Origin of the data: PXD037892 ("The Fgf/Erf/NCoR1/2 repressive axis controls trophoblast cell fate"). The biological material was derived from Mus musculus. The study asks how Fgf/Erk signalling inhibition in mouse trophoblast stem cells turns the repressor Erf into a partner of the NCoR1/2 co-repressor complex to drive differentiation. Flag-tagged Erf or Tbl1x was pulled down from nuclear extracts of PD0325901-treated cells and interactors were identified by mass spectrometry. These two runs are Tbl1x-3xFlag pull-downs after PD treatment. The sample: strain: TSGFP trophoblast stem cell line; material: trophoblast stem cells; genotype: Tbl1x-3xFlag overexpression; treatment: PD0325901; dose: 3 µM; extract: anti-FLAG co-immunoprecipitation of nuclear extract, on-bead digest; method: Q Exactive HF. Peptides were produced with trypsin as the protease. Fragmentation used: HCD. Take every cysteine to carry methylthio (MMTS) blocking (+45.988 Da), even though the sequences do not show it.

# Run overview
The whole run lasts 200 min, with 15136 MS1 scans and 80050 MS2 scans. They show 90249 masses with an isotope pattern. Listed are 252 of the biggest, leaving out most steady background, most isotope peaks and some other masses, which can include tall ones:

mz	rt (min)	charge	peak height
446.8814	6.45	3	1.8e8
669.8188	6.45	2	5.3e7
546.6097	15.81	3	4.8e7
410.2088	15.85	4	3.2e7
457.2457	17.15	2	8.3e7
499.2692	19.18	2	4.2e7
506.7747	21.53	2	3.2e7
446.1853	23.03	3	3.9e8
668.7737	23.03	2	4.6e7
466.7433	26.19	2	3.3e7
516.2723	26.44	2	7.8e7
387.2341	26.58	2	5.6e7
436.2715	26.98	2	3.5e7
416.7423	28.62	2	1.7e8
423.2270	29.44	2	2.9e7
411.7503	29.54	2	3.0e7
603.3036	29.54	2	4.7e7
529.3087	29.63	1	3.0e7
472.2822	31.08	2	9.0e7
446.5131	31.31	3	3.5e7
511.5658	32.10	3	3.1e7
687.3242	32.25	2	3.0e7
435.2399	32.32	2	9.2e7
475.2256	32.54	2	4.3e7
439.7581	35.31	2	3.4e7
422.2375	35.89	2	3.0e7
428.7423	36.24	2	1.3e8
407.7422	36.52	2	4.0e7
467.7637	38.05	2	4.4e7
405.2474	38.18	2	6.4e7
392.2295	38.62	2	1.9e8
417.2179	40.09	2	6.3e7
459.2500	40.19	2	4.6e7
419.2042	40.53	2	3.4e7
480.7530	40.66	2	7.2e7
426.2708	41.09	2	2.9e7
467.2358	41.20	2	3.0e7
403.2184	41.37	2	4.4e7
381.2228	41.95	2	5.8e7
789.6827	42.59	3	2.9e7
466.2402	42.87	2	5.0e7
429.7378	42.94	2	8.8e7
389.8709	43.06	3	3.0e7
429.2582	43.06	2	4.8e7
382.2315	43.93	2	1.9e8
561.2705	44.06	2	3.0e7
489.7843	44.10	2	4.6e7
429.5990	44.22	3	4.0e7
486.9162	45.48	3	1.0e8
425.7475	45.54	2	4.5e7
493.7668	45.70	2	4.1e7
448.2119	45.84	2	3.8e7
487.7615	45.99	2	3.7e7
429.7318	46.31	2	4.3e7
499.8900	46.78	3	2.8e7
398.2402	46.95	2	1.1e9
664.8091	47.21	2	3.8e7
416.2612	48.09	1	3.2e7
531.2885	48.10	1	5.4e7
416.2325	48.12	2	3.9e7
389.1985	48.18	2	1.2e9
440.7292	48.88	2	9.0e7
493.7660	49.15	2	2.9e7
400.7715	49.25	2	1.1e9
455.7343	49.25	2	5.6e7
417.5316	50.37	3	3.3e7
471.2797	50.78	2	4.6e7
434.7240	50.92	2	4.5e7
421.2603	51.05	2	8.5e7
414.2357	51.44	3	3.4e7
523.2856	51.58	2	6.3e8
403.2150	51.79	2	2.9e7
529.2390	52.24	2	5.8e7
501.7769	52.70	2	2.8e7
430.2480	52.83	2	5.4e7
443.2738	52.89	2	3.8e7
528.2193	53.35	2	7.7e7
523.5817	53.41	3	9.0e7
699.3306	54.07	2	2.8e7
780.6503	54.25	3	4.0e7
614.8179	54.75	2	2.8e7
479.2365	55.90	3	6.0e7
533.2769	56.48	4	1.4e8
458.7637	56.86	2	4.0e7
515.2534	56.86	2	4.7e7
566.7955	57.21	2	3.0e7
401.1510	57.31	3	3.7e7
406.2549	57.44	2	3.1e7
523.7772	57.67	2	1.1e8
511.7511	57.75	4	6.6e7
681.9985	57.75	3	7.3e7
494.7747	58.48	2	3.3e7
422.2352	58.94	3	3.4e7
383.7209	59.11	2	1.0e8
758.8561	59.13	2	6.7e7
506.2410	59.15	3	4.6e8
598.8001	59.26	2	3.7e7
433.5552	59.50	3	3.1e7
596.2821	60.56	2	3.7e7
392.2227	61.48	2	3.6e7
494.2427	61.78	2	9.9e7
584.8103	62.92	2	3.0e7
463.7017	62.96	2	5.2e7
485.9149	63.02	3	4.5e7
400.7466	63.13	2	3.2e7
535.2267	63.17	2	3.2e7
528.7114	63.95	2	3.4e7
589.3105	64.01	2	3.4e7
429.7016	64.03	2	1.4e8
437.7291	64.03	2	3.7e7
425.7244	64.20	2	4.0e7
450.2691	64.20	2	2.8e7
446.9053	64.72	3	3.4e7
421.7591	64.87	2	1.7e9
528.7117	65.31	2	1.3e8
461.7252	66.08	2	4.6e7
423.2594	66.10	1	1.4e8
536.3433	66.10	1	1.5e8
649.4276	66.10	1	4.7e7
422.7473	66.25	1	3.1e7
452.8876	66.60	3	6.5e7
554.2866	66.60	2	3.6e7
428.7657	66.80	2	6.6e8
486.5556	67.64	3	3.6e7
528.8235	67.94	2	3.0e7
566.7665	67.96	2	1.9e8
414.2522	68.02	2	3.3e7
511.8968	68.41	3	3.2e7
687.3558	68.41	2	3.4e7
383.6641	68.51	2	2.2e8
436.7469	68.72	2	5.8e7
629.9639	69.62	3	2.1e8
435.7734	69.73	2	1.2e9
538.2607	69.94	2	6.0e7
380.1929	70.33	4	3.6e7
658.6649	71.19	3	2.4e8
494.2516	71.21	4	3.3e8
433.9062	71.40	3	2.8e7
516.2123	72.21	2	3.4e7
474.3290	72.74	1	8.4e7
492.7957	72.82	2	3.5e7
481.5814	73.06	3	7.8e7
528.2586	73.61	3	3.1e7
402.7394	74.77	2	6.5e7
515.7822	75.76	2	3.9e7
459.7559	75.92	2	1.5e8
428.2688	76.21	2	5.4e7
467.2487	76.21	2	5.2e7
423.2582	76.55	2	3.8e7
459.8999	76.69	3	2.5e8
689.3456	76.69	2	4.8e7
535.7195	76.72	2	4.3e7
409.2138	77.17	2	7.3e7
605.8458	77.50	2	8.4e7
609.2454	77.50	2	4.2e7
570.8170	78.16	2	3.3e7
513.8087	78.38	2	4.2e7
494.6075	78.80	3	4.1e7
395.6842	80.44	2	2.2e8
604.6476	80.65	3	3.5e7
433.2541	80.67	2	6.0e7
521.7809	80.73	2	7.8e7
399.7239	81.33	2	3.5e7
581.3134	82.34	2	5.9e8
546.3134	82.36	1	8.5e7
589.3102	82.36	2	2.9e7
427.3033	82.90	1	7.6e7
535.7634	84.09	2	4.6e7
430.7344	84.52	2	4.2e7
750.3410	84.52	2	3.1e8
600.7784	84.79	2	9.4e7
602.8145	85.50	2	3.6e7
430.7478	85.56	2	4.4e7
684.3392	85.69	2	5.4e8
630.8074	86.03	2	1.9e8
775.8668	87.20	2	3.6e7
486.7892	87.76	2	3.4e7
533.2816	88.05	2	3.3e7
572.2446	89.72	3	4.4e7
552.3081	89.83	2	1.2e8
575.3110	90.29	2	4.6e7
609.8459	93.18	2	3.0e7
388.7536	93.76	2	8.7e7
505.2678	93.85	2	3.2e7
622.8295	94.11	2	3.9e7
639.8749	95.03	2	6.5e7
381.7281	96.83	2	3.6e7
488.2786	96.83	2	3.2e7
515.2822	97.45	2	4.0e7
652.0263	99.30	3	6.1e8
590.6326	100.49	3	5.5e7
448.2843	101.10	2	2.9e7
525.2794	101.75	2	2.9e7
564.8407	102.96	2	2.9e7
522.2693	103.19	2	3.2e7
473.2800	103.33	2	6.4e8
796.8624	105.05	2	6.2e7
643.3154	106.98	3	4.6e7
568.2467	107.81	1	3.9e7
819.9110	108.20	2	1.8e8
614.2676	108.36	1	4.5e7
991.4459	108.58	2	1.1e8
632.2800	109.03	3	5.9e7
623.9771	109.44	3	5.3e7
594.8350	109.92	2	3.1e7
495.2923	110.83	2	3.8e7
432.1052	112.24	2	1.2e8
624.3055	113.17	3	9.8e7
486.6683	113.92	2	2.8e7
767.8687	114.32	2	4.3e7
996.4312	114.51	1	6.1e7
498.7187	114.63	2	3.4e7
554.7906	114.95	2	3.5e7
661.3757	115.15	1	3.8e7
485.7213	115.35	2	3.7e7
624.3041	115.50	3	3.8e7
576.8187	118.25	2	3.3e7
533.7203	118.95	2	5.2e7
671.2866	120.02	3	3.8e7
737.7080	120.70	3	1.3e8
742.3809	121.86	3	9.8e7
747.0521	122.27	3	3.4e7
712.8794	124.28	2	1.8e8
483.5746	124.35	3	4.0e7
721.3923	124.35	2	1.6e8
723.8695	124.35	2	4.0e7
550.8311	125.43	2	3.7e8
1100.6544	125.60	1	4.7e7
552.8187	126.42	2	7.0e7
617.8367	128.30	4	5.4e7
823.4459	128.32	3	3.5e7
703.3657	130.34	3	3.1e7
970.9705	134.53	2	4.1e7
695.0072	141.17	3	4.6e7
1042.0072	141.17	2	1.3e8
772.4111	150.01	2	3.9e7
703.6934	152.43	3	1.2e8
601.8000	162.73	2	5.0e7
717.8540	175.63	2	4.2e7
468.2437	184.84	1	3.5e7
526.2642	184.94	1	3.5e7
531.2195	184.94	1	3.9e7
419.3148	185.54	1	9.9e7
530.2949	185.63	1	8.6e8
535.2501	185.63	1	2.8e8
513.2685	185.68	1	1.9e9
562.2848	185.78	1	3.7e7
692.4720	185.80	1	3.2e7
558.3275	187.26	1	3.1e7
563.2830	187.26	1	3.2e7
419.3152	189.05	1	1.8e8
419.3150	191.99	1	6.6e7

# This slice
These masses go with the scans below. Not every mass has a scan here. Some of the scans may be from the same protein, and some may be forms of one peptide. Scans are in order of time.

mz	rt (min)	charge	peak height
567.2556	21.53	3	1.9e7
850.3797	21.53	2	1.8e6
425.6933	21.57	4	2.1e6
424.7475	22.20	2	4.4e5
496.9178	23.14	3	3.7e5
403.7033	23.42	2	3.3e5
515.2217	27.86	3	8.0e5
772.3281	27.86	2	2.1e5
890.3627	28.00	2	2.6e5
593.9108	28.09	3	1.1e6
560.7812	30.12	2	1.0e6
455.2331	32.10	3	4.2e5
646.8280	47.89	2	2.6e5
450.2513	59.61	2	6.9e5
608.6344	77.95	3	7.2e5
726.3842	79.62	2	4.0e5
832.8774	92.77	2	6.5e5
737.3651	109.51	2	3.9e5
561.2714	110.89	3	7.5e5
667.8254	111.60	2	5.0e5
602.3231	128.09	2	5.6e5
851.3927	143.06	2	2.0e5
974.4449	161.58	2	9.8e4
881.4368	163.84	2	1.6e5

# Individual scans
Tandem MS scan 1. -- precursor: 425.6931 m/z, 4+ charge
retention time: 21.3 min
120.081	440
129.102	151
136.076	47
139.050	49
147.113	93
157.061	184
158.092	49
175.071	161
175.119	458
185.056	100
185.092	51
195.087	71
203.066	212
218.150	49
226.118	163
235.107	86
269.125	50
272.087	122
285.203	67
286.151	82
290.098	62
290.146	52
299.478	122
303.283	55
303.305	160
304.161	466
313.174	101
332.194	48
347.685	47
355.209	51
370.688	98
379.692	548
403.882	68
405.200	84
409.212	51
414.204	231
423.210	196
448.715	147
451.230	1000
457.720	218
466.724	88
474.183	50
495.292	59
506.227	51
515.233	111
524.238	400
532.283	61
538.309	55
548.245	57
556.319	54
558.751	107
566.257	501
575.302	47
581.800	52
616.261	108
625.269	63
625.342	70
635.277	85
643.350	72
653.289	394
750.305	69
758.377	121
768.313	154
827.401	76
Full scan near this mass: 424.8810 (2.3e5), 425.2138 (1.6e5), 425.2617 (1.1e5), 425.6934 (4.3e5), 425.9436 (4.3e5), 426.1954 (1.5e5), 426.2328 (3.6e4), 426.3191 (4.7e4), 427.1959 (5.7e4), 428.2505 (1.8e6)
Interpreted peaks: 175.119 -> y1, 304.161 -> y2, 451.230 -> y3, 226.118 -> y3^2, 566.257 -> y4, 653.289 -> y5, 768.313 -> y6, 285.203 -> b2, 556.319 -> b5, 643.350 -> b6, 758.377 -> b7, 379.692 -> b7^2, 423.210 -> b8^2, 466.724 -> b9^2, 524.238 -> b10^2, 625.269 -> b12^2, 158.092 -> y1-17, 286.151 -> y2-18, 548.245 -> y4-18, 635.277 -> y5-18, 750.305 -> y6-18, 538.309 -> b5-18, 625.342 -> b6-18, 313.174 -> b6-18^2, 370.688 -> b7-18^2, 827.401 -> b8-18, 414.204 -> b8-18^2, 457.720 -> b9-18^2, 515.233 -> b10-18^2, 558.751 -> b11-18^2, 616.261 -> b12-18^2, 157.061 -> int. SS-18, 175.071 -> int. SS, 185.056 -> int. SD-18, 185.092 -> int. PS, 203.066 -> int. SD, 272.087 -> int. SSD-18, 290.098 -> int. SSD, 474.183 -> int. PSSSD, 120.081 -> immonium F
Possible identities:
- RKPSSSDSSDSDFER (prob. 0.99)
From: DNA topoisomerase 2-alpha (Top2a, Q01320)

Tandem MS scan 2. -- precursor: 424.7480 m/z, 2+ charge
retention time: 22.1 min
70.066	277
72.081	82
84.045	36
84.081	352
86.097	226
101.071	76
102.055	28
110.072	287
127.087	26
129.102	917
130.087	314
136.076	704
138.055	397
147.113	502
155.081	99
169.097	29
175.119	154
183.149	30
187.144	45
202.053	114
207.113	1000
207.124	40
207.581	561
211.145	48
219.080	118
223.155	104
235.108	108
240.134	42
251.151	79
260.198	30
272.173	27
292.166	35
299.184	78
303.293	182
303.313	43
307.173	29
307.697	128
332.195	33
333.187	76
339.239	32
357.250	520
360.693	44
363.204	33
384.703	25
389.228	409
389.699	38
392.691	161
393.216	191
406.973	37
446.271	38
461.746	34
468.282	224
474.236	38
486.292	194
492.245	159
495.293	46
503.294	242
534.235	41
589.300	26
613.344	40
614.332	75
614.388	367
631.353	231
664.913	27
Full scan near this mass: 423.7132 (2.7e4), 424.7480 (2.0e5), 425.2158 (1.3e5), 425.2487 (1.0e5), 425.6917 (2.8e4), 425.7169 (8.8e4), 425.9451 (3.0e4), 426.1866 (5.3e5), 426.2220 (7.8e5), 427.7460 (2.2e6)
Interpreted peaks: 147.113 -> y1, 260.198 -> y2, 357.250 -> y3, 486.292 -> y4, 614.388 -> y5, 307.697 -> y5^2, 389.228 -> y6^2, 235.108 -> b2, 363.204 -> b3, 492.245 -> b4, 589.300 -> b5, 129.102 -> y1-18, 130.087 -> y1-17, 339.239 -> y3-18, 468.282 -> y4-18, 299.184 -> y5-17^2, 474.236 -> b4-18, 207.113 -> a2, 183.149 -> int. PL-28, 211.145 -> int. PL, 292.166 -> int. YK, 70.066 -> immonium P, 84.045 -> immonium E-18, 84.081 -> immonium K-17, 86.097 -> immonium L/I, 102.055 -> immonium E, 136.076 -> immonium Y
Possible identities:
- AYKEPLK (prob. 0.99)
From: Vacuolar protein sorting-associated protein 72 homolog (Vps72, Q62481)

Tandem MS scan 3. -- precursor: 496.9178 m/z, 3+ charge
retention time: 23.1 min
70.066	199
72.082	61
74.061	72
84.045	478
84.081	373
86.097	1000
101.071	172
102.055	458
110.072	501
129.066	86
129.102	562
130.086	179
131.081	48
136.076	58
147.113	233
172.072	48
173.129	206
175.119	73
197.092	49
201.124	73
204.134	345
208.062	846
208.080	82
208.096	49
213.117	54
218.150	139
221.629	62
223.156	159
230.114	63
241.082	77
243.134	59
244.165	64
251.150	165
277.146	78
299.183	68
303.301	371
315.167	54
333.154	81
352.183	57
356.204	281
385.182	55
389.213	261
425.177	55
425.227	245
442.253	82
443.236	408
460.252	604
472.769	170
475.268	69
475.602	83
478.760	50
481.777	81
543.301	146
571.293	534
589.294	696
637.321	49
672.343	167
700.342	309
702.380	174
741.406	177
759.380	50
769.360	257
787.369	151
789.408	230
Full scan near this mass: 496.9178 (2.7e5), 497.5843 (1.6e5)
Interpreted peaks: 147.113 -> y1, 74.061 -> y1^2, 218.150 -> y2, 389.213 -> y4, 460.252 -> y5, 589.294 -> y6, 702.380 -> y7, 789.408 -> y8, 299.183 -> b3, 356.204 -> b4, 443.236 -> b5, 571.293 -> b6, 700.342 -> b7, 787.369 -> b8, 129.102 -> y1-18, 130.086 -> y1-17, 201.124 -> y2-17, 315.167 -> y3-17, 425.227 -> b5-18, 213.117 -> b5-18^2, 277.146 -> b6-18^2, 769.360 -> b8-18, 385.182 -> b8-18^2, 543.301 -> a6, 672.343 -> a7, 759.380 -> a8, 129.066 -> int. AG, 172.072 -> int. GN, 243.134 -> int. LE, 84.045 -> immonium E-18, 84.081 -> immonium K-17, 86.097 -> immonium L/I, 101.071 -> immonium Q, 102.055 -> immonium E
Possible identities:
- RAAGSQESLEAGNAK (prob. 0.99)
From: Sister chromatid cohesion protein PDS5 homolog A (Pds5a, Q6A026)

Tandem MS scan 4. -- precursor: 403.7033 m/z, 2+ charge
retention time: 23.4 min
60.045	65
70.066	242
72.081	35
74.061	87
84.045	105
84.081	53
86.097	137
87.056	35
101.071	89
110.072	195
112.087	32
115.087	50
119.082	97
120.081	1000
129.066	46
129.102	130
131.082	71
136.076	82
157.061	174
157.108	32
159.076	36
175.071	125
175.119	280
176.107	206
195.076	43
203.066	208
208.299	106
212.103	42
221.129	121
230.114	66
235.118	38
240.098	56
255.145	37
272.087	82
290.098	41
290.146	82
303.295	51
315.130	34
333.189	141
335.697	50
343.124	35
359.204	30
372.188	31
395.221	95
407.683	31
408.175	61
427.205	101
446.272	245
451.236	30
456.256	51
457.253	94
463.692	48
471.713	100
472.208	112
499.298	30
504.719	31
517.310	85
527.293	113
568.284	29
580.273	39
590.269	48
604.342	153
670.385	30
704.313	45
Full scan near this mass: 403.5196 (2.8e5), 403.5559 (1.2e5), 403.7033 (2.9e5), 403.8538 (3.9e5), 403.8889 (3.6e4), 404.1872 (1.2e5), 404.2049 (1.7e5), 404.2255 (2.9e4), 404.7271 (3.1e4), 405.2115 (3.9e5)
Interpreted peaks: 175.119 -> y1, 333.189 -> y3, 446.272 -> y4, 517.310 -> y5, 604.342 -> y6, 203.066 -> b2, 290.098 -> b3, 157.108 -> y1-18, 499.298 -> y5-18, 272.087 -> b3-18, 343.124 -> b4-18, 60.045 -> a1, 175.071 -> a2, 86.097 -> immonium L/I, 112.087 -> immonium R-17
Possible identities:
- SDSALSAR (prob. 0.99)
From: DNA topoisomerase 2-alpha (Top2a, Q01320)

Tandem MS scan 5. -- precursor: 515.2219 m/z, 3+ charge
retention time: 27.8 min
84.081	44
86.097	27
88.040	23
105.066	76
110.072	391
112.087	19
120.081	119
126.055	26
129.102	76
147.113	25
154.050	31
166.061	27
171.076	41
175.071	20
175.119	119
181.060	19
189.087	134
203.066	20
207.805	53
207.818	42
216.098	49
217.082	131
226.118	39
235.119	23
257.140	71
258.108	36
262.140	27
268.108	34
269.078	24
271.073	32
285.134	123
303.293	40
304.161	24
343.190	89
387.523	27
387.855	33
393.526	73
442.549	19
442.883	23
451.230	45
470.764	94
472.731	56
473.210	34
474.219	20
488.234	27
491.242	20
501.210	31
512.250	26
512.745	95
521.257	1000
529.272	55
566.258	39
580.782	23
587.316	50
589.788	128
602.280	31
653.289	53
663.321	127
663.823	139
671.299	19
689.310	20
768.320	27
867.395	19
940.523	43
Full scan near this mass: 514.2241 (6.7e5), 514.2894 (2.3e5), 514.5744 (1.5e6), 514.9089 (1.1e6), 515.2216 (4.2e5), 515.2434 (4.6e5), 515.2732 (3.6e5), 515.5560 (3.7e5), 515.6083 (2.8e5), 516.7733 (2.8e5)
Relative to scan 1, the neutral mass is about 156.10 Da lighter. The peaks in common include that scan's y1, y2, y3, y3^2, y4, y5 and y6. Moved by the same mass: that scan's b7 to 602.280 (b6 here).
Interpreted peaks: 175.119 -> y1, 304.161 -> y2, 451.230 -> y3, 226.118 -> y3^2, 566.258 -> y4, 653.289 -> y5, 768.320 -> y6, 602.280 -> b6, 689.310 -> b7, 105.066 -> b2-17^2, 671.299 -> b7-18, 84.081 -> immonium K-17, 88.040 -> immonium D, 112.087 -> immonium R-17, 120.081 -> immonium F
Possible identities:
- KPSSSDSSDSDFER (prob. 0.90)
From: DNA topoisomerase 2-alpha (Top2a, Q01320)

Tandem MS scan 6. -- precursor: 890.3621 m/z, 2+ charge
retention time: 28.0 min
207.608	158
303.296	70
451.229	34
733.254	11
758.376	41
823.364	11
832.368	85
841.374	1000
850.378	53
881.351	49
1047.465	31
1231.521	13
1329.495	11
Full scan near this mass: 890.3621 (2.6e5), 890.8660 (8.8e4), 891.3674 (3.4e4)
Relative to scan 1, the neutral mass is about 79.97 Da heavier. Recurring here: that scan's b7 and y3. Moved by the same mass: that scan's y5 to 733.254.
Interpreted peaks: 451.229 -> y3, 733.254 -> y5, 758.376 -> b7, 1047.465 -> b10, 1329.495 -> b12, 1231.521 -> b12-98, 841.374 -> precursor-98^2, 881.351 -> precursor-18^2
Possible identities:
- RKPSSSDSSDS(ph)DFER (prob. 0.60)
From: DNA topoisomerase 2-alpha (Top2a, Q01320), if the peptide is right

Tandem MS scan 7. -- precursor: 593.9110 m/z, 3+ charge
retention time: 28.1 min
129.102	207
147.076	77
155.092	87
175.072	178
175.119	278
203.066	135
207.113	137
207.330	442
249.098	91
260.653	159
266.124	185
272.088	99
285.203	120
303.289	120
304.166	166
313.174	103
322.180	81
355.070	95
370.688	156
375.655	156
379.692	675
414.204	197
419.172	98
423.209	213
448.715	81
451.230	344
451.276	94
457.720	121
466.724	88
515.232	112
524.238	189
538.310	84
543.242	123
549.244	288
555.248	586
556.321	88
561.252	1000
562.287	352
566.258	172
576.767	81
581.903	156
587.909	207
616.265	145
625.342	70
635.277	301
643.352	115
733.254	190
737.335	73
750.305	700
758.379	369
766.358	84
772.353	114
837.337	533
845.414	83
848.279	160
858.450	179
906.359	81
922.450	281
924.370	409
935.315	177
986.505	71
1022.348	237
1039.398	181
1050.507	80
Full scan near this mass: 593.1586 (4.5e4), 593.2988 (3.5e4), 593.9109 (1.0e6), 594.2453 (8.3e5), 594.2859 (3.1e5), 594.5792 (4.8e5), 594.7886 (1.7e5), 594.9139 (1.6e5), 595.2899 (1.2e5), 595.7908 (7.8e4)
Relative to scan 1, this peptide measures about 79.97 Da heavier. Shared peaks include that scan's b7, b7^2, b8^2, b9^2, b10^2, y1, y3 and y4. Moved by the same mass: that scan's y5 to 733.254, y6 to 848.279.
Interpreted peaks: 175.119 -> y1, 451.230 -> y3, 566.258 -> y4, 733.254 -> y5, 848.279 -> y6, 935.315 -> y7, 1022.348 -> y8, 285.203 -> b2, 556.321 -> b5, 643.352 -> b6, 322.180 -> b6^2, 758.379 -> b7, 379.692 -> b7^2, 845.414 -> b8, 423.209 -> b8^2, 466.724 -> b9^2, 524.238 -> b10^2, 635.277 -> y5-98, 750.305 -> y6-98, 375.655 -> y6-98^2, 837.337 -> y7-98, 419.172 -> y7-98^2, 924.370 -> y8-98, 1039.398 -> y9-98, 451.276 -> b4-18, 538.310 -> b5-18, 625.342 -> b6-18, 313.174 -> b6-18^2, 370.688 -> b7-18^2, 414.204 -> b8-18^2, 457.720 -> b9-18^2, 515.232 -> b10-18^2, 616.265 -> b12-98^2, 561.252 -> precursor-98^3, 587.909 -> precursor-18^3, 147.076 -> int. SS-28, 175.072 -> int. SS, 203.066 -> int. SD
Possible identities:
- RKPSSSDSSDS(ph)DFER (prob. 0.99)
From: DNA topoisomerase 2-alpha (Top2a, Q01320)

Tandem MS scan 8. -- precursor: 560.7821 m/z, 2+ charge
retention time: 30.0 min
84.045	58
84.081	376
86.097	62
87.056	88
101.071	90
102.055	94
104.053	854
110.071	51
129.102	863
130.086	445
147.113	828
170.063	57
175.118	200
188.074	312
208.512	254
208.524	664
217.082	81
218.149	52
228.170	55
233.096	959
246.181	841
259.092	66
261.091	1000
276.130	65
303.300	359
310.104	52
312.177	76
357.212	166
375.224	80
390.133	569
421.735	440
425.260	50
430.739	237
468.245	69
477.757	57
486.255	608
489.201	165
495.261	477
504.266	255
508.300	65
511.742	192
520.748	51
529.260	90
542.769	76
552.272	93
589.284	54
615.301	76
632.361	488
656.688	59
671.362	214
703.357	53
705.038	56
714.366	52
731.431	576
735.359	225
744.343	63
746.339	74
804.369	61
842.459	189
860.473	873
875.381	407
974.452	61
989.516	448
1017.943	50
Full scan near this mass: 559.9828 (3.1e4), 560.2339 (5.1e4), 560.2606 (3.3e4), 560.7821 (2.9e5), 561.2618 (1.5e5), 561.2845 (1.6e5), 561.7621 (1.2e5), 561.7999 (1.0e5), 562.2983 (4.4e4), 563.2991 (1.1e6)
Interpreted peaks: 147.113 -> y1, 375.224 -> y3, 504.266 -> y4, 632.361 -> y5, 860.473 -> y7, 430.739 -> y7^2, 989.516 -> y8, 495.261 -> y8^2, 261.091 -> b2, 489.201 -> b4, 746.339 -> b6, 974.452 -> b8, 129.102 -> y1-18, 130.086 -> y1-17, 357.212 -> y3-18, 486.255 -> y4-18, 842.459 -> y7-18, 421.735 -> y7-18^2, 233.096 -> a2, 552.272 -> precursor-17^2, 84.045 -> immonium E-18, 84.081 -> immonium K-17, 86.097 -> immonium L/I, 102.055 -> immonium E, 104.053 -> immonium M
Possible identities:
- MEDLKEDIK (prob. 0.99)
From: Proline/serine-rich coiled-coil protein 1 (Psrc1, Q9D0P7)

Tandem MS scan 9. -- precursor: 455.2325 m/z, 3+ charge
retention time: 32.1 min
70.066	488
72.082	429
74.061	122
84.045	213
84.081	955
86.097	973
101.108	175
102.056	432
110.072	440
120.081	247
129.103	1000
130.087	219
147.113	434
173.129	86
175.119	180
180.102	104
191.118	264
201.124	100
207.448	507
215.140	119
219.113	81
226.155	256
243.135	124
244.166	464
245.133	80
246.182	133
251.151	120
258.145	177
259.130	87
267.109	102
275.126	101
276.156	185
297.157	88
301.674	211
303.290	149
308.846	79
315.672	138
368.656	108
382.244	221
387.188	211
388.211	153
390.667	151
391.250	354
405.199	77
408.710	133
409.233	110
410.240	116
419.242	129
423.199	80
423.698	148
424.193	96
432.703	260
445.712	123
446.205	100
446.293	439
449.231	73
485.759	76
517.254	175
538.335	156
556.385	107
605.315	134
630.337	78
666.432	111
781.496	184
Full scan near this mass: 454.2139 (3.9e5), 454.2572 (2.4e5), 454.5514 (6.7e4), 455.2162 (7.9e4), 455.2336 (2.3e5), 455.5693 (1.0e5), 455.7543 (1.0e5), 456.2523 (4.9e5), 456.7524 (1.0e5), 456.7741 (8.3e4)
Interpreted peaks: 147.113 -> y1, 74.061 -> y1^2, 276.156 -> y2, 405.199 -> y3, 605.315 -> y5, 251.151 -> b2, 388.211 -> b3, 517.254 -> b4, 259.130 -> b4^2, 630.337 -> b5, 315.672 -> b5^2, 129.103 -> y1-18, 130.087 -> y1-17, 258.145 -> y2-18, 387.188 -> y3-18, 449.231 -> precursor-18^3, 72.082 -> immonium V, 84.045 -> immonium E-18, 84.081 -> immonium K-17, 86.097 -> immonium L/I, 101.108 -> immonium K, 102.056 -> immonium E, 110.072 -> immonium H
Possible identities:
- LHHELETVEEK (prob. 0.99)
From: Microtubule cross-linking factor 1 (Mtcl1, Q3UHU5)

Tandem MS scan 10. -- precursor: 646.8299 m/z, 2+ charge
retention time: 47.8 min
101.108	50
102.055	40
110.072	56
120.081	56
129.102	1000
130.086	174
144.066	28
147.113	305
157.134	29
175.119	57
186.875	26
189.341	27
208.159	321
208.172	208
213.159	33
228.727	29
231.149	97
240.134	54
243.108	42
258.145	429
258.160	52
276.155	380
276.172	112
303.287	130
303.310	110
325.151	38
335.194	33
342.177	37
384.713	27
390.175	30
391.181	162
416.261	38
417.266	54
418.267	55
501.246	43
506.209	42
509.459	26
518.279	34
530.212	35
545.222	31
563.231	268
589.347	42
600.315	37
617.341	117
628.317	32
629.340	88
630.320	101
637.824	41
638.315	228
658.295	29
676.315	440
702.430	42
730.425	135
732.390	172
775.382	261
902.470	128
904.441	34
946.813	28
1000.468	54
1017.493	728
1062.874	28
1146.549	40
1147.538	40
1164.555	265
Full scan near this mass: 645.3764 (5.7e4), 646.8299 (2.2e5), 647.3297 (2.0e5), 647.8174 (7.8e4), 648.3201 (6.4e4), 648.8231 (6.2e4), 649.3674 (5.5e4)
Interpreted peaks: 147.113 -> y1, 276.155 -> y2, 391.181 -> y3, 506.209 -> y4, 563.231 -> y5, 676.315 -> y6, 775.382 -> y7, 1164.555 -> y10, 276.172 -> b2, 617.341 -> b5, 730.425 -> b6, 902.470 -> b8, 1017.493 -> b9, 1146.549 -> b10, 129.102 -> y1-18, 130.086 -> y1-17, 258.145 -> y2-18, 545.222 -> y5-18, 258.160 -> b2-18, 501.246 -> b4-17, 600.315 -> b5-17, 1000.468 -> b9-17, 101.108 -> a1, 589.347 -> a5, 702.430 -> a6, 637.824 -> precursor-18^2, 638.315 -> precursor-17^2, 213.159 -> int. VL, 243.108 -> int. NQ, 342.177 -> int. NQV, 390.175 -> int. FNQ, 102.055 -> immonium E, 120.081 -> immonium F
Possible identities:
- KFNQVLGDDEK (prob. 0.99)
From: Sister chromatid cohesion protein PDS5 homolog A (Pds5a, Q6A026)

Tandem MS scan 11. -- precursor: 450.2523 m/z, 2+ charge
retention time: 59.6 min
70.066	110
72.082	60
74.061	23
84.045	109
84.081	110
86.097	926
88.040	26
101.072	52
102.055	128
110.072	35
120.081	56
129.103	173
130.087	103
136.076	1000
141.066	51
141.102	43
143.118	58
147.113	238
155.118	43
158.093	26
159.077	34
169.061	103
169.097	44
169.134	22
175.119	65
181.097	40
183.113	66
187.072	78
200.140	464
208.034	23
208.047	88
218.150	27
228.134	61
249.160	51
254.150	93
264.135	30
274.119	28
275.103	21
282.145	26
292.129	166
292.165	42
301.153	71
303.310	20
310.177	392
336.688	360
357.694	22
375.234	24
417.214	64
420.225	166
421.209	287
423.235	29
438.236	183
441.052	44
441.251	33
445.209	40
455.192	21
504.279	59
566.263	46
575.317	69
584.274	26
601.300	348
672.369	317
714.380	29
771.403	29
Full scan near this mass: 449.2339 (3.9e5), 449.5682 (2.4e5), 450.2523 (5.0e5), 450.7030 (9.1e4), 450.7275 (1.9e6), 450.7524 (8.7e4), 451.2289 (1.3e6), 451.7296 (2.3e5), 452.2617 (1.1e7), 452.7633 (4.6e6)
Interpreted peaks: 175.119 -> y1, 375.234 -> y3, 504.279 -> y4, 575.317 -> y5, 672.369 -> y6, 336.688 -> y6^2, 228.134 -> b2, 158.093 -> y1-17, 200.140 -> a2, 70.066 -> immonium P, 84.045 -> immonium E-18, 86.097 -> immonium L/I, 102.055 -> immonium E
Possible identities:
- NLPAEISR (prob. 0.75)
From: Leucine-rich repeat-containing protein 40 (Lrrc40, Q9CRC8), if the peptide is right

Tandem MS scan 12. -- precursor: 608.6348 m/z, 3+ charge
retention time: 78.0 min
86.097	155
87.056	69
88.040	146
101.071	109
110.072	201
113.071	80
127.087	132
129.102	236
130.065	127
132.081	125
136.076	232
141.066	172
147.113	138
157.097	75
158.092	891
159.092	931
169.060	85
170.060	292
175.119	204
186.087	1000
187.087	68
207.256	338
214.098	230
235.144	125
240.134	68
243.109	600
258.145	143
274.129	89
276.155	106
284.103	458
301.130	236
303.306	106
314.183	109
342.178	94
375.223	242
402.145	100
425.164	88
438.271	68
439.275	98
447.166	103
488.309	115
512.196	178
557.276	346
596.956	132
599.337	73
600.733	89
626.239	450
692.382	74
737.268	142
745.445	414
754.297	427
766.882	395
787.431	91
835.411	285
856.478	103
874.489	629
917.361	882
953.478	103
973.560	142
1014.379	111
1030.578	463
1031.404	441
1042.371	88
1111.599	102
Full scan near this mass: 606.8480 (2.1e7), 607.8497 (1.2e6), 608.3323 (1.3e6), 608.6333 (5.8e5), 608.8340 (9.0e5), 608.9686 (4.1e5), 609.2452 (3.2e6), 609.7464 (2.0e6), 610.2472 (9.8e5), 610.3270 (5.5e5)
Interpreted peaks: 175.119 -> y1, 787.431 -> y6, 692.382 -> y11^2, 766.882 -> y12^2, 835.411 -> y13^2, 557.276 -> y13^3, 158.092 -> y1-17, 274.129 -> b3-18, 127.087 -> a2, 86.097 -> immonium L/I, 101.071 -> immonium Q, 110.072 -> immonium H
Possible identities:
- GPHCERPLTQEELLR (prob. 0.90)
From: Vacuolar protein sorting-associated protein 72 homolog (Vps72, Q62481)
Probable second peptide in the scan: NAGVEGSLIVEK [z=2] - 147.113 -> y1, 186.087 -> b2, 243.109 -> b3, 276.155 -> y2, 342.178 -> b4, 375.223 -> y3, 488.309 -> y4, 745.445 -> y7, 874.489 -> y8, 973.560 -> y9, 1030.578 -> y10

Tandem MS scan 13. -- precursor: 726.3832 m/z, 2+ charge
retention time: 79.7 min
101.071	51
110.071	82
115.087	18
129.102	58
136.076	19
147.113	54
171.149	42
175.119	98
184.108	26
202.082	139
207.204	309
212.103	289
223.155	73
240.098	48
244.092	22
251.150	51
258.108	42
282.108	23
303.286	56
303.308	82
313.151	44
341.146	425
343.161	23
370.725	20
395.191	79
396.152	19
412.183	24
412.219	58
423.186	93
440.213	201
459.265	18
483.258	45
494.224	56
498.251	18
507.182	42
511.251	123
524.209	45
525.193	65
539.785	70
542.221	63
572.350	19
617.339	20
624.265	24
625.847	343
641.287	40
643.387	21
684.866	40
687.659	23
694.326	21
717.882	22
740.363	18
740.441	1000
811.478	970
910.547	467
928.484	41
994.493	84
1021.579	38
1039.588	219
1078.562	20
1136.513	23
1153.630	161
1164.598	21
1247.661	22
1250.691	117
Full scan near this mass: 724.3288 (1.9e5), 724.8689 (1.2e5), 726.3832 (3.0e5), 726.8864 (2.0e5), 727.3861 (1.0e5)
Interpreted peaks: 175.119 -> y1, 459.265 -> y4, 572.350 -> y5, 643.387 -> y6, 740.441 -> y7, 370.725 -> y7^2, 811.478 -> y8, 910.547 -> y9, 1039.588 -> y10, 1153.630 -> y11, 1250.691 -> y12, 625.847 -> y12^2, 202.082 -> b2, 542.221 -> b5, 641.287 -> b6, 1021.579 -> y10-18, 617.339 -> y12-17^2, 282.108 -> b3-17, 396.152 -> b4-17, 524.209 -> b5-18, 525.193 -> b5-17, 624.265 -> b6-17, 184.108 -> int. NP-28, 212.103 -> int. NP, 244.092 -> int. NE, 341.146 -> int. PNE, 343.161 -> int. NEV, 440.213 -> int. PNEV, 511.251 -> int. PNEVA, 101.071 -> immonium Q
Possible identities:
- SNPNEVAPALQGVR (prob. 0.99)
From: Proline/serine-rich coiled-coil protein 1 (Psrc1, Q9D0P7)

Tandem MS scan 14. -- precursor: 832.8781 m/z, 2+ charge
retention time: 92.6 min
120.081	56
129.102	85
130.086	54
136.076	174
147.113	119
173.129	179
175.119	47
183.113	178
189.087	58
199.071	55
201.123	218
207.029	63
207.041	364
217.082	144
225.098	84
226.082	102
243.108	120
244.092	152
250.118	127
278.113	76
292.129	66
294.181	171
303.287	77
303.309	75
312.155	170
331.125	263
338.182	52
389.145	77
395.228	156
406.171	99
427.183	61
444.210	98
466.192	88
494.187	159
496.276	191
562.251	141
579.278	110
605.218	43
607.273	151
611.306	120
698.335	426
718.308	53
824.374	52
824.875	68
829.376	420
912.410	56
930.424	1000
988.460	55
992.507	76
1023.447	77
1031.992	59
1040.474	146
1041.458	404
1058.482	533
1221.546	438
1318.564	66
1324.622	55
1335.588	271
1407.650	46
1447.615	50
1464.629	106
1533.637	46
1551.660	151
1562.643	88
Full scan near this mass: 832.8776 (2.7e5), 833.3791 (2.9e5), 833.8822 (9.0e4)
Interpreted peaks: nothing assigned
Possible identities: unassigned

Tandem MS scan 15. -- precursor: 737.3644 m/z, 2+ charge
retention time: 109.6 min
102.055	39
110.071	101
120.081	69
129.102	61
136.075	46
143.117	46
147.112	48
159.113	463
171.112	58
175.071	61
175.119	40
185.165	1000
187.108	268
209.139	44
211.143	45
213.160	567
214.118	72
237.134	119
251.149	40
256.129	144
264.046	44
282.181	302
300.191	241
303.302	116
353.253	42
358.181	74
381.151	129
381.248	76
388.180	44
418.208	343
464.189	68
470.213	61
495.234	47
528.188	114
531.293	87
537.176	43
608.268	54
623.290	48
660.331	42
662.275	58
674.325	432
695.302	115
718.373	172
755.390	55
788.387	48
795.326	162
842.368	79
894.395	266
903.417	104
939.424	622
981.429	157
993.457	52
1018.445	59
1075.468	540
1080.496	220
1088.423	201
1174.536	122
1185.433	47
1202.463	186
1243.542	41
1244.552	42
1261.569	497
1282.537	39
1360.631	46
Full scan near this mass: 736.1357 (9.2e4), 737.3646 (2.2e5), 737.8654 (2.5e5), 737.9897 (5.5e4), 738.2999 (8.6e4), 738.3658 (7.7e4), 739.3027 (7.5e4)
Interpreted peaks: 418.208 -> y3, 531.293 -> y4, 660.331 -> y5, 788.387 -> y6, 903.417 -> y7, 1018.445 -> y8, 1075.468 -> y9, 1174.536 -> y10, 1261.569 -> y11, 1360.631 -> y12, 213.160 -> b2, 300.191 -> b3, 1244.552 -> y11-17, 282.181 -> b3-18, 381.248 -> b4-18, 185.165 -> a2, 159.113 -> int. VS-28, 187.108 -> int. VS, 209.139 -> int. HV-28, 237.134 -> int. HV, 251.149 -> int. IH, 102.055 -> immonium E, 110.071 -> immonium H, 136.075 -> immonium Y
Possible identities:
- IVSVGDDQEIHVY (prob. 0.99)
From: Superkiller complex protein 8 (Skic8, Q9ERF3)

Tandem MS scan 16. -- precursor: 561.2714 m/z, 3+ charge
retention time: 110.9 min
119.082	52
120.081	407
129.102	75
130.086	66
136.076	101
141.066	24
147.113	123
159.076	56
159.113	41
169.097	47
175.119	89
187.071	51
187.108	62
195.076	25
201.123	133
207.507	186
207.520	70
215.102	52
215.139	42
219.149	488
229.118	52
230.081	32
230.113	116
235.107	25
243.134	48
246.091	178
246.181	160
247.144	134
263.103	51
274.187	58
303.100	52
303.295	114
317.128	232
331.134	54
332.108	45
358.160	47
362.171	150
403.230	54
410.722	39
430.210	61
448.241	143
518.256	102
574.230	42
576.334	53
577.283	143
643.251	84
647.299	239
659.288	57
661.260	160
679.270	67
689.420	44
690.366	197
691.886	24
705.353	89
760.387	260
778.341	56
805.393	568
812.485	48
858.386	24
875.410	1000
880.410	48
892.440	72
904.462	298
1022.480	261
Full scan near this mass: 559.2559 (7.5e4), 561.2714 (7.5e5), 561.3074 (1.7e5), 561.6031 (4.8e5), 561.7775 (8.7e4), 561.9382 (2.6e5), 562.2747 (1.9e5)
Interpreted peaks: 147.113 -> y1, 246.181 -> y2, 448.241 -> y4, 577.283 -> y5, 690.366 -> y6, 805.393 -> y7, 904.462 -> y8, 230.113 -> b2, 679.270 -> b7, 778.341 -> b8, 129.102 -> y1-18, 130.086 -> y1-17, 574.230 -> b6-18, 661.260 -> b7-18, 332.108 -> int. ESD, 358.160 -> int. DLE
Possible identities:
- TQGSSMSVVDLESDVK (prob. 0.99)
From: DNA topoisomerase 2-alpha (Top2a, Q01320)

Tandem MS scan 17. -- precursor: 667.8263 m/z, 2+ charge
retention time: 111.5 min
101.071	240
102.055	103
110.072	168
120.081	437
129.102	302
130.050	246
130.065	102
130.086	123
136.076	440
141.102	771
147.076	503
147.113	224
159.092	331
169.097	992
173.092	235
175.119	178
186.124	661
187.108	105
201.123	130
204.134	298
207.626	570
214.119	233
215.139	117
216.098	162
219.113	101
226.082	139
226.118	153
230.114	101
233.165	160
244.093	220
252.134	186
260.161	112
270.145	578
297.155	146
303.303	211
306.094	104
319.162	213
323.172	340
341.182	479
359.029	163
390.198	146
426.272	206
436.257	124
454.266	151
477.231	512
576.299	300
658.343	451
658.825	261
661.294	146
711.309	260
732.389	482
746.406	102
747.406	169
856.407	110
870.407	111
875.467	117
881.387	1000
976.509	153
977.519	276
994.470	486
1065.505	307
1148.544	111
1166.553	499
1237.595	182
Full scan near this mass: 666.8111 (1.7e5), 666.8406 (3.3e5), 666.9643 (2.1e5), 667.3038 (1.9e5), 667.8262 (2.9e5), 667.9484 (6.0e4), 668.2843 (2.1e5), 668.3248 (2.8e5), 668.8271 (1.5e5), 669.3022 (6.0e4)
Interpreted peaks: 147.113 -> y1, 204.134 -> y2, 319.162 -> y3, 390.198 -> y4, 477.231 -> y5, 576.299 -> y6, 732.389 -> y8, 881.387 -> y9, 994.470 -> y10, 1065.505 -> y11, 1166.553 -> y12, 1237.595 -> y13, 169.097 -> b2, 270.145 -> b3, 341.182 -> b4, 454.266 -> b5, 129.102 -> y1-18, 130.086 -> y1-17, 186.124 -> y2-18, 187.108 -> y2-17, 658.343 -> y7-17, 1148.544 -> y12-18, 252.134 -> b3-18, 323.172 -> b4-18, 436.257 -> b5-18, 141.102 -> a2, 426.272 -> a5, 658.825 -> precursor-18^2, 173.092 -> int. AT, 244.093 -> int. ADG, 306.094 -> int. CGV
Possible identities:
- PATALCGVVSADGK (prob. 0.99)
From: Sister chromatid cohesion protein PDS5 homolog A (Pds5a, Q6A026)

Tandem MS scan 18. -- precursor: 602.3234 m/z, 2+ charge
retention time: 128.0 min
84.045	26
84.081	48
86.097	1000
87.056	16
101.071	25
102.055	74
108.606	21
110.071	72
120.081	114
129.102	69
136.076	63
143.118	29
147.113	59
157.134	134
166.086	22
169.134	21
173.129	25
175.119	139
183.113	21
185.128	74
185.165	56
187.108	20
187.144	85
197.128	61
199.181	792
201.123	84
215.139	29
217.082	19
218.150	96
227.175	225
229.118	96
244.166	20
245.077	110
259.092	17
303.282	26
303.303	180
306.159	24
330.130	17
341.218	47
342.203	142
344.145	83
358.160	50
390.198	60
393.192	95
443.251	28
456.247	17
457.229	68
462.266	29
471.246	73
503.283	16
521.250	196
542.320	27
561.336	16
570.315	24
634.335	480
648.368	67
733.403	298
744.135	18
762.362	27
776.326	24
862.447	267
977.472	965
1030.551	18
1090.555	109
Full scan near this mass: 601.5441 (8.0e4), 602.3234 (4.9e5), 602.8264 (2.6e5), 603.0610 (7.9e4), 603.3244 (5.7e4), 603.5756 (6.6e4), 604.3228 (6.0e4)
Interpreted peaks: 175.119 -> y1, 306.159 -> y2, 393.192 -> y3, 521.250 -> y4, 634.335 -> y5, 733.403 -> y6, 862.447 -> y7, 977.472 -> y8, 1090.555 -> y9, 227.175 -> b2, 342.203 -> b3, 471.246 -> b4, 570.315 -> b5, 199.181 -> a2, 443.251 -> a4, 542.320 -> a5, 201.123 -> int. LD-28, 217.082 -> int. DE-28, 229.118 -> int. LD, 245.077 -> int. DE, 341.218 -> int. VIQ, 344.145 -> int. DEV, 358.160 -> int. LDE, 457.229 -> int. LDEV, 84.045 -> immonium E-18, 86.097 -> immonium L/I, 101.071 -> immonium Q, 102.055 -> immonium E
Possible identities:
- LLDEVIQSMR (prob. 0.99)
From: Exosome complex component RRP43 (Exosc8, Q9D753)

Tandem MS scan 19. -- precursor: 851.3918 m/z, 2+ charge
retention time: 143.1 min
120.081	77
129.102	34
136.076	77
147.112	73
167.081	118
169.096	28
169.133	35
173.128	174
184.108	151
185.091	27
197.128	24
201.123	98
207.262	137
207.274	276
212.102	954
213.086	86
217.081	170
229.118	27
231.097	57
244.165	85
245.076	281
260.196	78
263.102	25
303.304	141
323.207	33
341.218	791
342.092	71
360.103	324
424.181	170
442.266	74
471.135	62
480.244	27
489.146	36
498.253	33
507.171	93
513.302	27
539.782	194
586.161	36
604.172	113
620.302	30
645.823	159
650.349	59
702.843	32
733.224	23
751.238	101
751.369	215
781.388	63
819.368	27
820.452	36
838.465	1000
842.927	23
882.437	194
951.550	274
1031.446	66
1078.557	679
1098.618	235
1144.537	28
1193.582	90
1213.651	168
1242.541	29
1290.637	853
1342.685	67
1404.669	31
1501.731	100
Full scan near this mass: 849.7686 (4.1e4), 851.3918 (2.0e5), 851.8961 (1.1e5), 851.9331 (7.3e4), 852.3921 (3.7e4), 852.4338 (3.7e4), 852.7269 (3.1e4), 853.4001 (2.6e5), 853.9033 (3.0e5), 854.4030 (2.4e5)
Interpreted peaks: 147.112 -> y1, 244.165 -> y2, 341.218 -> y3, 442.266 -> y4, 513.302 -> y5, 838.465 -> y8, 951.550 -> y9, 1098.618 -> y10, 1213.651 -> y11, 1342.685 -> y12, 245.076 -> b2, 360.103 -> b3, 489.146 -> b4, 604.172 -> b5, 751.238 -> b6, 129.102 -> y1-18, 323.207 -> y3-18, 820.452 -> y8-18, 342.092 -> b3-18, 471.135 -> b4-18, 586.161 -> b5-18, 733.224 -> b6-18, 217.081 -> a2, 201.123 -> int. LD-28, 229.118 -> int. LD, 263.102 -> int. DF, 498.253 -> int. PLDAT, 507.171 -> int. DEDF, 120.081 -> immonium F
Possible identities:
- DEDEDFLPLDATPPK (prob. 0.99)
From: DNA topoisomerase 2-alpha (Top2a, Q01320)

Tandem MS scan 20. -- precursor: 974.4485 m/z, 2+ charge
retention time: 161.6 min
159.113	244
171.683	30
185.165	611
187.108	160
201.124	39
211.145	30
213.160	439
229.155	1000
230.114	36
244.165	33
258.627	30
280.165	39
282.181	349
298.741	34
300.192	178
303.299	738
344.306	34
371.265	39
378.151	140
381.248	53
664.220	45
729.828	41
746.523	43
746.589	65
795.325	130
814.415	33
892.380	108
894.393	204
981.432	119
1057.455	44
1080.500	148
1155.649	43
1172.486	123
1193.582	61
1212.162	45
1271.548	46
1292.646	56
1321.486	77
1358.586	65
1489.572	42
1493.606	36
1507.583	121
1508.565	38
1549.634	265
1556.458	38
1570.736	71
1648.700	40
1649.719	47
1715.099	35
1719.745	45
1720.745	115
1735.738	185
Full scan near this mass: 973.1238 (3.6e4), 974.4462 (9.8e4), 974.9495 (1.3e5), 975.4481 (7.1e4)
Relative to scan 15, the neutral mass is about 474.17 Da heavier. Recurring here: that scan's b2 and b3. Moved by the same mass: that scan's y3 to 892.380 (y7 here), y9 to 1549.634 (y13 here), y10 to 1648.700 (y14 here), y11 to 1735.738 (y15 here).
Interpreted peaks: 229.155 -> y2, 378.151 -> y3, 892.380 -> y7, 1549.634 -> y13, 1648.700 -> y14, 1735.738 -> y15, 213.160 -> b2, 300.192 -> b3, 1193.582 -> b11, 1292.646 -> b12, 1570.736 -> b14, 1719.745 -> b15, 211.145 -> y2-18, 282.181 -> b3-18, 381.248 -> b4-18, 185.165 -> a2, 159.113 -> int. VS-28, 187.108 -> int. VS
Possible identities:
- IVSVGDDQEIHVYDCPI (prob. 0.99)
From: Superkiller complex protein 8 (Skic8, Q9ERF3)

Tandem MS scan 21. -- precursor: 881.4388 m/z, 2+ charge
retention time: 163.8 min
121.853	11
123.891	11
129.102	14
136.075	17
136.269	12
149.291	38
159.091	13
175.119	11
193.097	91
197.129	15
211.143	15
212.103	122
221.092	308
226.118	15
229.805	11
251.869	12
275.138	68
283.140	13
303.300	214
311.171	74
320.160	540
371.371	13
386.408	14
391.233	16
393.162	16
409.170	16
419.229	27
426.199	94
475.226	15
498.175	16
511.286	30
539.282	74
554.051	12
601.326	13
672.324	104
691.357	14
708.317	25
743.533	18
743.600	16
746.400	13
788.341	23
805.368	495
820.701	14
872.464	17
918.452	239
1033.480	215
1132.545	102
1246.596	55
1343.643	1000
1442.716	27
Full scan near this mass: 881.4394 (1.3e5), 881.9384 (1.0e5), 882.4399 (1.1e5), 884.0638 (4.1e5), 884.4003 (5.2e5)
Interpreted peaks: 175.119 -> y1, 498.175 -> y4, 708.317 -> y6, 805.368 -> y7, 918.452 -> y8, 1033.480 -> y9, 1132.545 -> y10, 1246.596 -> y11, 1343.643 -> y12, 672.324 -> y12^2, 1442.716 -> y13, 221.092 -> b2, 320.160 -> b3, 419.229 -> b4, 788.341 -> y7-17, 193.097 -> a2, 391.233 -> a4, 197.129 -> int. VP, 211.143 -> int. LP, 212.103 -> int. PN, 311.171 -> int. VPN, 426.199 -> int. PNVD, 539.282 -> int. PNVDL, 136.075 -> immonium Y
Possible identities:
- GYVVPNVDLPPLCSSR (prob. 0.99)
From: Exosome complex component RRP43 (Exosc8, Q9D753)

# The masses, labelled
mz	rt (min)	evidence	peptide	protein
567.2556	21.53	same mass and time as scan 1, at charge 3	RKPSSSDSSDSDFER	Top2a
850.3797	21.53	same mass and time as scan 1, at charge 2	RKPSSSDSSDSDFER	Top2a
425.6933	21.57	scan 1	RKPSSSDSSDSDFER	Top2a
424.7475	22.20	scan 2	AYKEPLK	Vps72
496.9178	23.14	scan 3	RAAGSQESLEAGNAK	Pds5a
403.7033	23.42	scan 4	SDSALSAR	Top2a
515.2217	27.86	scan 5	KPSSSDSSDSDFER	Top2a
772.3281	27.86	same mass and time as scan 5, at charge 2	KPSSSDSSDSDFER	Top2a
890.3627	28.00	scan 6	RKPSSSDSSDS(ph)DFER (uncertain)	Top2a, if the peptide is right
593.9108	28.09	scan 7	RKPSSSDSSDS(ph)DFER	Top2a
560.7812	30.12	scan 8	MEDLKEDIK	Psrc1
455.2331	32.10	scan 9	LHHELETVEEK	Mtcl1
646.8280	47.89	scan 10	KFNQVLGDDEK	Pds5a
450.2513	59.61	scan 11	NLPAEISR (uncertain)	Lrrc40, if the peptide is right
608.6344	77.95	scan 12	GPHCERPLTQEELLR	Vps72
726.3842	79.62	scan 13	SNPNEVAPALQGVR	Psrc1
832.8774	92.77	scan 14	no label	-
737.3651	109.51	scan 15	IVSVGDDQEIHVY	Skic8
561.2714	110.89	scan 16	TQGSSMSVVDLESDVK	Top2a
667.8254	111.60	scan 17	PATALCGVVSADGK	Pds5a
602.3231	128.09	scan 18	LLDEVIQSMR	Exosc8
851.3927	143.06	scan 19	DEDEDFLPLDATPPK	Top2a
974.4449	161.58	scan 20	IVSVGDDQEIHVYDCPI	Skic8
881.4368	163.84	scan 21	GYVVPNVDLPPLCSSR	Exosc8

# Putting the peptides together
- Scans 1, 4, 5, 7, 16 and 19: 5 peptides of DNA topoisomerase 2-alpha (Top2a, Q01320). These scans cover residues 1339-1353, 1367-1382, 1439-1446 and 1462-1476 of its 1528 residues. Scan 6 may belong here too.
- Scans 2 and 12: 2 peptides of Vacuolar protein sorting-associated protein 72 homolog (Vps72, Q62481). These scans cover residues 88-94 and 160-174 of its 368 residues.
- Scans 3, 10 and 17: 3 peptides of Sister chromatid cohesion protein PDS5 homolog A (Pds5a, Q6A026). These scans cover residues 8-21, 557-567 and 1296-1310 of its 1332 residues.
- Scans 8 and 13: 2 peptides of Proline/serine-rich coiled-coil protein 1 (Psrc1, Q9D0P7). These scans cover residues 1-9 and 50-63 of its 329 residues.
- Scans 15 and 20: 2 peptides of Superkiller complex protein 8 (Skic8, Q9ERF3). These scans cover residues 289-305 of its 305 residues.
- Scans 18 and 21: 2 peptides of Exosome complex component RRP43 (Exosc8, Q9D753). These scans cover residues 77-92 and 265-274 of its 276 residues.